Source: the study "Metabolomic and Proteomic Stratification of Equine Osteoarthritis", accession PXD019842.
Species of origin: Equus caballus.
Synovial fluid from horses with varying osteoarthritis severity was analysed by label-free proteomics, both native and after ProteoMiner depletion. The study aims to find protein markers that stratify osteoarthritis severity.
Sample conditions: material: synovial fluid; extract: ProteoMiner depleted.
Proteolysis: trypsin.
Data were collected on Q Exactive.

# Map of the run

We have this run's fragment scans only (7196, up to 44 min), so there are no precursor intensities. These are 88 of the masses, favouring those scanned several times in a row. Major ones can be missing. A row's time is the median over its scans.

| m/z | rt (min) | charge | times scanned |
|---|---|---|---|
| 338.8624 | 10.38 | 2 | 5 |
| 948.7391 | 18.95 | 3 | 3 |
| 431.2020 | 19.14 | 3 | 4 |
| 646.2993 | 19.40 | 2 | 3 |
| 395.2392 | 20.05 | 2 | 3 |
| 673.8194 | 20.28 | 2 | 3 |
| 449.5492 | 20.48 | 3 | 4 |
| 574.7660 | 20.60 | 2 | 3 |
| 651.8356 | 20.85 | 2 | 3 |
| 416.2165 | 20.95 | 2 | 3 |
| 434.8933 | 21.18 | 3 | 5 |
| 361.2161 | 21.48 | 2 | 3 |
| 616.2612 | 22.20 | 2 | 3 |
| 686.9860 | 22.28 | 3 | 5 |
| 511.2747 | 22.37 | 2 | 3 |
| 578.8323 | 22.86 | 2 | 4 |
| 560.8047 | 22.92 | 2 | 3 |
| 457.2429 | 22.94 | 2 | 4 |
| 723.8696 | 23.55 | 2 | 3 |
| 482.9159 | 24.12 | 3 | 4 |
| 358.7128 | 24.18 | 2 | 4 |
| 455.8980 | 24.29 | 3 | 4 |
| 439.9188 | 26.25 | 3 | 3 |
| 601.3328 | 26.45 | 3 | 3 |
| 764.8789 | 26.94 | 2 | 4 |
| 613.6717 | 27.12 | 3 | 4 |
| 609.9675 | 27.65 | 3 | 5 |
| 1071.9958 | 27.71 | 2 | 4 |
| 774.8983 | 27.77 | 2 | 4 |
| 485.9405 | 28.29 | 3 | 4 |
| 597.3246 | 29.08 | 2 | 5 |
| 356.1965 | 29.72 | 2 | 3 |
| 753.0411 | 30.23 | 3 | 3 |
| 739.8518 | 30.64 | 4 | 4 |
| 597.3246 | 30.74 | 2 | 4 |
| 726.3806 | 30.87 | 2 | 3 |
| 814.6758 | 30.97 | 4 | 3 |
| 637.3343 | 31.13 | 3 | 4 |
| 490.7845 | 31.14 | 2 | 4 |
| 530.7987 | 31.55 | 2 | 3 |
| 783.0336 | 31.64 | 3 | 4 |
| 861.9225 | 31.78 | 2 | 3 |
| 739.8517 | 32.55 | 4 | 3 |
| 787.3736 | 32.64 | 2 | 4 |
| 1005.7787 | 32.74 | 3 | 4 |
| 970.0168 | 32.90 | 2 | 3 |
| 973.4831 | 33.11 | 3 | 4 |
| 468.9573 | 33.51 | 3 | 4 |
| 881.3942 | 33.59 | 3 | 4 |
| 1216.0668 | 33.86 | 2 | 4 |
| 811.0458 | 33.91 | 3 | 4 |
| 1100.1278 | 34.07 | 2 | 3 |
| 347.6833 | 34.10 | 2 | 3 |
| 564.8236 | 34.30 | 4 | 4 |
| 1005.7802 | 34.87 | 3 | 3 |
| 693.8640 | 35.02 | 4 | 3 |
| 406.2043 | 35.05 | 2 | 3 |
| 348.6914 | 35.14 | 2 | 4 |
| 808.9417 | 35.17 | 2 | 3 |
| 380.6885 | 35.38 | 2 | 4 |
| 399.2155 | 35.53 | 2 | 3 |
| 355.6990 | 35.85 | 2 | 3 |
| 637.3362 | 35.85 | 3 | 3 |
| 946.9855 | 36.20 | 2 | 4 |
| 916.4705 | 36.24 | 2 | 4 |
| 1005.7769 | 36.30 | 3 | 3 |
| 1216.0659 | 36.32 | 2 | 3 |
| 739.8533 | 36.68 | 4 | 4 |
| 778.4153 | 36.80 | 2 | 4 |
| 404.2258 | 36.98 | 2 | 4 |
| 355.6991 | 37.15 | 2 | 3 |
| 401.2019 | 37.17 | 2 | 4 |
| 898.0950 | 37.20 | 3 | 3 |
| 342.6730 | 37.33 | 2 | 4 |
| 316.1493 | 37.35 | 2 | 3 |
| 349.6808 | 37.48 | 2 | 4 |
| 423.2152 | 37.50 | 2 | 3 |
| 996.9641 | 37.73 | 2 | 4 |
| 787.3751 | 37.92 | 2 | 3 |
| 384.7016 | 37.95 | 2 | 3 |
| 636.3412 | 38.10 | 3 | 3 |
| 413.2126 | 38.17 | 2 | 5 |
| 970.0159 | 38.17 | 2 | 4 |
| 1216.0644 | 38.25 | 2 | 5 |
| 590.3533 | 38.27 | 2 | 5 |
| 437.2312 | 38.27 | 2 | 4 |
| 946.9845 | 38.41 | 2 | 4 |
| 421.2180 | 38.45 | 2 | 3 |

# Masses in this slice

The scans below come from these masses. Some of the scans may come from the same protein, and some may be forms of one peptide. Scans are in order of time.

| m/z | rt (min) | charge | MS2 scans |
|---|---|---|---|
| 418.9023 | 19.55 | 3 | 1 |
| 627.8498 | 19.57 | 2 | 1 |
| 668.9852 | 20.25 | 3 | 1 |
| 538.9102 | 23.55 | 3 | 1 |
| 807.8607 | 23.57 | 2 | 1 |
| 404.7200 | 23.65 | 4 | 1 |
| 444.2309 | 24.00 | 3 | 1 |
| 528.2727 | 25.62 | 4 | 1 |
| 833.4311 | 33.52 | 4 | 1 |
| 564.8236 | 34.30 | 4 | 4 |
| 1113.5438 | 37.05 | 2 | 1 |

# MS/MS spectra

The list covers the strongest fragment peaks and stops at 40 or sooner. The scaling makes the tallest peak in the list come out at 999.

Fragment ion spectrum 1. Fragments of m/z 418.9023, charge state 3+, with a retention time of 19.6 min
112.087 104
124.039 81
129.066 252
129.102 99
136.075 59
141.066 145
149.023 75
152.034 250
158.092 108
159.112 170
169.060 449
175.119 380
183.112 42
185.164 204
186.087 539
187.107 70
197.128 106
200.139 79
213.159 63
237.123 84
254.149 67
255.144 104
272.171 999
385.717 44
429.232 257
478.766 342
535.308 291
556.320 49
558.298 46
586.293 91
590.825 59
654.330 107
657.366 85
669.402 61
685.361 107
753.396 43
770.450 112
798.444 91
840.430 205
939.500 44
Annotation: 175.119 = y1, 272.171 = y2, 385.717 = y6^2, 429.232 = y7^2, 478.766 = y8^2, 535.308 = y9^2, 186.087 = b2, 255.144 = y2-NH3, 654.330 = y5-NH3, 753.396 = y6-NH3, 840.430 = y7-NH3, 939.500 = y8-NH3, 590.825 = y10-NH3^2, 169.060 = b2-NH3, 158.092 = a2, 159.112 = internal VS-CO, 185.164 = internal IV-CO, 187.107 = internal VS, 213.159 = internal IV, 112.087 = Imm-R-NH3
Sequences that fit:
* GQIVSVNREPR - confident
Source protein: C4a anaphylatoxin (LOC100059239, A0A9L0R7H5)

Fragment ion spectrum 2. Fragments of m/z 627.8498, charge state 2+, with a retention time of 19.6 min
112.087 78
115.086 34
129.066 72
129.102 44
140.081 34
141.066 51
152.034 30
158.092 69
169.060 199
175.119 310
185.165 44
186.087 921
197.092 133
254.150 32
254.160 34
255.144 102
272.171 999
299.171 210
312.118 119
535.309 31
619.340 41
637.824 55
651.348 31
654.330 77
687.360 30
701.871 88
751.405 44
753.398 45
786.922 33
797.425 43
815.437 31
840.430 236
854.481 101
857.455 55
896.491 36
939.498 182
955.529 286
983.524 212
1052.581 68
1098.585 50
Same neutral mass as scan 1, in a different charge state and at about the same time. The peaks in common include that scan's b2, y1, y2 and y9^2.
Annotation: 175.119 = y1, 272.171 = y2, 857.455 = y7, 535.309 = y9^2, 186.087 = b2, 299.171 = b3, 854.481 = b8, 983.524 = b9, 254.160 = y2-H2O, 255.144 = y2-NH3, 654.330 = y5-NH3, 753.398 = y6-NH3, 840.430 = y7-NH3, 939.498 = y8-NH3, 1052.581 = y9-NH3, 169.060 = b2-NH3, 158.092 = a2, 955.529 = a9, 619.340 = parent-NH3^2, 112.087 = Imm-R-NH3
Sequences that fit:
* GQIVSVNREPR - confident
Source protein: C4a anaphylatoxin (LOC100059239, A0A9L0R7H5)

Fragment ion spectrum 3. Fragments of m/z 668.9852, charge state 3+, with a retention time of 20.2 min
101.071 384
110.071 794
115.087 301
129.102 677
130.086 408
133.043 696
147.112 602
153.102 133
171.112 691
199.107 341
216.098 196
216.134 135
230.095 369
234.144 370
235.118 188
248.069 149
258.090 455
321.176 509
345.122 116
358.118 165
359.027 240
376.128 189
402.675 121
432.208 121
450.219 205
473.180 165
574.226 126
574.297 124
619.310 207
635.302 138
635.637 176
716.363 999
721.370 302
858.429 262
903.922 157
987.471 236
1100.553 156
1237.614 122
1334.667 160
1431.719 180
Annotation: 147.112 = y1, 234.144 = y2, 321.176 = y3, 450.219 = y4, 721.370 = y7, 858.429 = y8, 987.471 = y9, 1100.553 = y10, 1237.614 = y11, 619.310 = y11^2, 1334.667 = y12, 1431.719 = y13, 716.363 = y13^2, 903.922 = y16^2, 635.302 = y17^3, 199.107 = b2, 574.226 = b5, 129.102 = y1-H2O, 130.086 = y1-NH3, 216.134 = y2-H2O, 432.208 = y4-H2O, 171.112 = a2, 216.098 = internal SQ, 230.095 = internal PC(+57.02)-CO, 235.118 = internal PH, 248.069 = internal C(+57.02)S, 258.090 = internal PC(+57.02), 345.122 = internal PC(+57.02)S, 358.118 = internal C(+57.02)SQ-H2O, 376.128 = internal C(+57.02)SQ, 473.180 = internal PC(+57.02)SQ, 574.297 = internal PPHIE, 101.071 = Imm-Q, 110.071 = Imm-H, 133.043 = Imm-C(cam), 635.637 = y17^3+i
Sequences that fit:
* TPC(+57.02)SQPPHIEHGTIESSK - confident
Source protein: Complement factor H (CFH, F7E3H8)

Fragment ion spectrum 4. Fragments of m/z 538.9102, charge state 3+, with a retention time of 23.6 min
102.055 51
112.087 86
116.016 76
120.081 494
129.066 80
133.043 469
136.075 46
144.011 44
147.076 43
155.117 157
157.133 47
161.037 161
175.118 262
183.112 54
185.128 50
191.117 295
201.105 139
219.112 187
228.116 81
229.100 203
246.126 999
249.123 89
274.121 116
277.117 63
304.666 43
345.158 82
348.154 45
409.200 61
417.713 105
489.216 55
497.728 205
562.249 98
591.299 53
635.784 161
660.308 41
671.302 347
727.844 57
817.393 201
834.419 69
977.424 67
Annotation: 175.118 = y1, 304.666 = y4^2, 834.419 = y6, 417.713 = y6^2, 497.728 = y7^2, 562.249 = y8^2, 635.784 = y9^2, 671.302 = y10^2, 727.844 = y11^2, 274.121 = b2, 345.158 = b3, 591.299 = y4-NH3, 817.393 = y6-NH3, 409.200 = y6-NH3^2, 977.424 = y7-NH3, 489.216 = y7-NH3^2, 133.043 = a1, 246.126 = a2, 157.133 = internal LA-CO, 185.128 = internal LA, 191.117 = internal AF-CO, 219.112 = internal AF, 249.123 = internal FE-CO, 277.117 = internal FE, 348.154 = internal AFE, 660.308 = internal PENYR, 102.055 = Imm-E, 112.087 = Imm-R-NH3, 120.081 = Imm-F, 136.075 = Imm-Y
Sequences that fit:
* C(+57.02)LAFEC(+57.02)PENYRR - confident
Source protein: Fibulin-1 (FBLN1, A0A3Q2GXX5)

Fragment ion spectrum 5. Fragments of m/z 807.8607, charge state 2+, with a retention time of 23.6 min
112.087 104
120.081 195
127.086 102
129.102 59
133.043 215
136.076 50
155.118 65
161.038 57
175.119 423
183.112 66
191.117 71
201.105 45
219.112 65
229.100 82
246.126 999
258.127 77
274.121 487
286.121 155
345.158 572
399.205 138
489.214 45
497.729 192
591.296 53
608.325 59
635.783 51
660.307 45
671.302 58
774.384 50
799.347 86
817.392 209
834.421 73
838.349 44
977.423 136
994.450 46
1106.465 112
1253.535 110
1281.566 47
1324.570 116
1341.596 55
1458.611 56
The same neutral mass as scan 4, at another charge and at about the same time. Shared peaks include scan 4's b2, b3, y1, y6, y7^2, y9^2 and y10^2.
Annotation: 175.119 = y1, 608.325 = y4, 834.421 = y6, 994.450 = y7, 497.729 = y7^2, 635.783 = y9^2, 1341.596 = y10, 671.302 = y10^2, 274.121 = b2, 345.158 = b3, 591.296 = y4-NH3, 817.392 = y6-NH3, 977.423 = y7-NH3, 489.214 = y7-NH3^2, 1106.465 = y8-NH3, 1253.535 = y9-NH3, 1324.570 = y10-NH3, 133.043 = a1, 246.126 = a2, 799.347 = parent-NH3^2, 191.117 = internal AF-CO, 219.112 = internal AF, 660.307 = internal PENYR, 112.087 = Imm-R-NH3, 120.081 = Imm-F, 136.076 = Imm-Y
Sequences that fit:
* C(+57.02)LAFEC(+57.02)PENYRR - confident
Source protein: Fibulin-1 (FBLN1, A0A3Q2GXX5)

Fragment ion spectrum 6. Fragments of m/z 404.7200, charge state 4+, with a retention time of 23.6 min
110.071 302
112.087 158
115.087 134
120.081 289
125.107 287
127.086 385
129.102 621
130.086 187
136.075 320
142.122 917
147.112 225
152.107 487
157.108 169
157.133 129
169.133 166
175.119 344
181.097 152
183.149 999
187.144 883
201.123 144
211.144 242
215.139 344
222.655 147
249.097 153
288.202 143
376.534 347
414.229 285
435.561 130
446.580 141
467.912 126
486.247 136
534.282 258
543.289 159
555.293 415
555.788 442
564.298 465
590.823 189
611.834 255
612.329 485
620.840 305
Annotation: 175.119 = y1, 288.202 = y2, 222.655 = y3^2, 435.561 = y10^3, 467.912 = y11^3, 215.139 = b2, 157.108 = y1-H2O, 187.144 = a2, 112.087 = Imm-R-NH3
Sequences that fit:
* LTPLAEEM(+15.99)RDRLR - probable
Source protein: Apolipoprotein A-I (APOA1, A0A9L0RR06)

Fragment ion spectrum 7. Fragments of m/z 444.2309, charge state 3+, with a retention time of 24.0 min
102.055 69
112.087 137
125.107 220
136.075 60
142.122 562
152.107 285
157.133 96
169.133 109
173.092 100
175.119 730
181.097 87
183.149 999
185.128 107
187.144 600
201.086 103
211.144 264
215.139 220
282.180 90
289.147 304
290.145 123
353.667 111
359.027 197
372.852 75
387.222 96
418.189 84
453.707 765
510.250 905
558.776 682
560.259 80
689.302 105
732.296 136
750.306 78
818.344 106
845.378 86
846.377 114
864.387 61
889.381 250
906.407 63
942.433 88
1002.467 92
Against scan 6, the neutral mass is about 285.18 Da lighter. The peaks in common include that scan's b2 and y1. Shifted by that mass, divided by the ion's charge: scan 6's y11^3 to 372.852 (y9^3 here).
Annotation: 175.119 = y1, 290.145 = y2, 289.147 = y4^2, 353.667 = y5^2, 418.189 = y6^2, 906.407 = y7, 453.707 = y7^2, 510.250 = y8^2, 558.776 = y9^2, 372.852 = y9^3, 215.139 = b2, 560.259 = y4-NH3, 689.302 = y5-NH3, 818.344 = y6-NH3, 889.381 = y7-NH3, 1002.467 = y8-NH3, 187.144 = a2, 157.133 = internal LA-CO, 173.092 = internal AE-CO, 183.149 = internal PL-CO, 185.128 = internal LA, 201.086 = internal AE, 211.144 = internal PL, 282.180 = internal PLA, 102.055 = Imm-E, 112.087 = Imm-R-NH3
Sequences that fit:
* LTPLAEEMRDR - confident
Source protein: Apolipoprotein A-I (APOA1, A0A9L0RR06)

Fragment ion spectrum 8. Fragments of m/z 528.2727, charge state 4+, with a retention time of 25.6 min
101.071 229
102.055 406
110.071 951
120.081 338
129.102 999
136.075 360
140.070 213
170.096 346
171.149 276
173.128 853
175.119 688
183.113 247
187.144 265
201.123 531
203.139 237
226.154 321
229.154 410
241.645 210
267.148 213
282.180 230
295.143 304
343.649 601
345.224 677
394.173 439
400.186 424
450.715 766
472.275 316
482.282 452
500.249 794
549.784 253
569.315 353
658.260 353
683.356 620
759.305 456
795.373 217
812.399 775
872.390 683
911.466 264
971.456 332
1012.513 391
Annotation: 175.119 = y1, 345.224 = y3, 482.282 = y4, 241.645 = y4^2, 569.315 = y5, 683.356 = y6, 812.399 = y7, 911.466 = y8, 1012.513 = y9, 295.143 = b5^2, 343.649 = b6^2, 394.173 = b7^2, 450.715 = b8^2, 500.249 = b9^2, 549.784 = b10^2, 795.373 = y7-NH3, 173.128 = internal VT-CO, 183.113 = internal VT-H2O, 201.123 = internal VT, 102.055 = Imm-E, 110.071 = Imm-H
Sequences that fit:
* M(+15.99)RPSTD(-18.01)TLVVTVENSHGLR - likely
* M(+15.99)RPS(-18.01)TDTLVVTVENSHGLR - unlikely
* MRP(+15.99)STD(-18.01)TLVVTVENSHGLR - unlikely
* M(+15.99)RPST(-18.01)DTLVVTVENSHGLR - unlikely
These differ only in where the modification sits.
Source protein: C4a anaphylatoxin (LOC100059239, A0A9L0R7H5)

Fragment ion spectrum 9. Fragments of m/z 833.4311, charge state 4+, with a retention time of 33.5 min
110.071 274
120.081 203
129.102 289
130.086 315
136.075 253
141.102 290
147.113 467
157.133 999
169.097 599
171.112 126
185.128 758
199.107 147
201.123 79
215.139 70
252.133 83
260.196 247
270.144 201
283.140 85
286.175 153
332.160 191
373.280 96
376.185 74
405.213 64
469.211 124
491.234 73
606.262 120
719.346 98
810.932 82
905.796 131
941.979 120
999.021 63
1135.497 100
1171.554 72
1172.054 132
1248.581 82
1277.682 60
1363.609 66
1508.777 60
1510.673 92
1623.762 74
Annotation: 147.113 = y1, 260.196 = y2, 373.280 = y3, 1277.682 = y11, 810.932 = y14^2, 941.979 = y16^2, 185.128 = b2, 286.175 = b3, 129.102 = y1-H2O, 130.086 = y1-NH3, 157.133 = a2, 141.102 = internal PA-CO, 169.097 = internal PA, 171.112 = internal TP-CO, 199.107 = internal TP, 215.139 = internal IT, 252.133 = internal TPA-H2O, 270.144 = internal TPA, 283.140 = internal PAN, 332.160 = internal PAY, 376.185 = internal IFD, 491.234 = internal PANHA, 606.262 = internal PANHAD, 110.071 = Imm-H, 120.081 = Imm-F, 136.075 = Imm-Y
Sequences that fit:
* AITPAYPANHADIIFDITEGNLRDSFDIIK - probable
Source protein: Fibulin-1 (FBLN1, A0A3Q2GXX5)

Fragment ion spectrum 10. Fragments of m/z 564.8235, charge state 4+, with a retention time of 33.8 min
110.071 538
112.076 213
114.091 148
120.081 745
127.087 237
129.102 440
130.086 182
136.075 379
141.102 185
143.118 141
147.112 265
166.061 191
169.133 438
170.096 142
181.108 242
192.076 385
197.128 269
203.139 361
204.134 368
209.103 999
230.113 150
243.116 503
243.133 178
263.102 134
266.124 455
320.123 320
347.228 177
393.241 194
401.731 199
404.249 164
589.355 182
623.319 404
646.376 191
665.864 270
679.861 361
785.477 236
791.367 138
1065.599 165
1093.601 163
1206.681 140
Annotation: 147.112 = y1, 347.228 = y3, 589.355 = y5, 785.477 = y7, 393.241 = y7^2, 209.103 = b2, 791.367 = b7, 623.319 = b11^2, 679.861 = b12^2, 129.102 = y1-H2O, 130.086 = y1-NH3, 181.108 = a2, 110.071 = Imm-H
Sequences that fit:
* AHPALE(+57.02)DLRQGLLPVLESLK - unlikely
* (+57.02)-AHPALEDLRQGLLPVLESLK - unlikely
* AH(+57.02)PALEDLRQGLLPVLESLK - unlikely
* AHPALED(+57.02)LRQGLLPVLESLK - unlikely
These differ only in where the modification sits.
Source protein: Apolipoprotein A-I (APOA1, A0A9L0RR06), if the peptide is right

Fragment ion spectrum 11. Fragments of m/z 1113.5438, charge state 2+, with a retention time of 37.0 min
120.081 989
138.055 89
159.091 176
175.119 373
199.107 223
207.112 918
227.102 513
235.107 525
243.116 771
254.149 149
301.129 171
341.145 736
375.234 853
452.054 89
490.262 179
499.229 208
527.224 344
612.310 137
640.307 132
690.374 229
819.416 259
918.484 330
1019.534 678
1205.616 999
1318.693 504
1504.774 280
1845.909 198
Annotation: 175.119 = y1, 375.234 = y3, 490.262 = y4, 690.374 = y6, 819.416 = y7, 918.484 = y8, 1019.534 = y9, 1205.616 = y10, 1318.693 = y11, 1504.774 = y12, 235.107 = b2, 207.112 = a2, 199.107 = internal PE-CO, 227.102 = internal PE, 301.129 = internal NW, 341.145 = internal PEN, 527.224 = internal PENW, 640.307 = internal PENWL, 120.081 = Imm-F, 159.091 = Imm-W
Sequences that fit:
* SFFPENWLWTVETVDLSR - confident
Source protein: C4a anaphylatoxin (LOC100059239, A0A9L0R7H5)

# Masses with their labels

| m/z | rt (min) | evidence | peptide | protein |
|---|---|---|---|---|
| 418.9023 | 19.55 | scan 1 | GQIVSVNREPR | C4a anaphylatoxin (A0A9L0R7H5) |
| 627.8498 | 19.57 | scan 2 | GQIVSVNREPR | C4a anaphylatoxin (A0A9L0R7H5) |
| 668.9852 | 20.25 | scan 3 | TPC(+57.02)SQPPHIEHGTIESSK | CFH |
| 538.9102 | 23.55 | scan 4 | C(+57.02)LAFEC(+57.02)PENYRR | FBLN1 |
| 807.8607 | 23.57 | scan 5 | C(+57.02)LAFEC(+57.02)PENYRR | FBLN1 |
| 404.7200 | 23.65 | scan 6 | LTPLAEEM(+15.99)RDRLR | APOA1 |
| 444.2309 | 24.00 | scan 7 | LTPLAEEMRDR | APOA1 |
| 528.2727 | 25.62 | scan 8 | M(+15.99)RPSTD(-18.01)TLVVTVENSHGLR (site uncertain) | C4a anaphylatoxin (A0A9L0R7H5) |
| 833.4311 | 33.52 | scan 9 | AITPAYPANHADIIFDITEGNLRDSFDIIK | FBLN1 |
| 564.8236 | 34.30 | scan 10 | AHPALE(+57.02)DLRQGLLPVLESLK (only a guess) | APOA1, if the peptide is right |
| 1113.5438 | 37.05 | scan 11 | SFFPENWLWTVETVDLSR | C4a anaphylatoxin (A0A9L0R7H5) |

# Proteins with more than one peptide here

- Scans 1, 2, 8 and 11: 3 peptides of C4a anaphylatoxin (LOC100059239, A0A9L0R7H5). These scans cover residues 167-185, 513-523 and 776-793 of its 1744 residues.
- Scans 4, 5 and 9: 2 peptides of Fibulin-1 (FBLN1, A0A3Q2GXX5). These scans cover residues 553-564 and 622-651 of its 705 residues.
- Scans 6 and 7: 2 peptides of Apolipoprotein A-I (APOA1, A0A9L0RR06). These scans cover residues 149-161 of its 251 residues. Scan 10 may belong here too.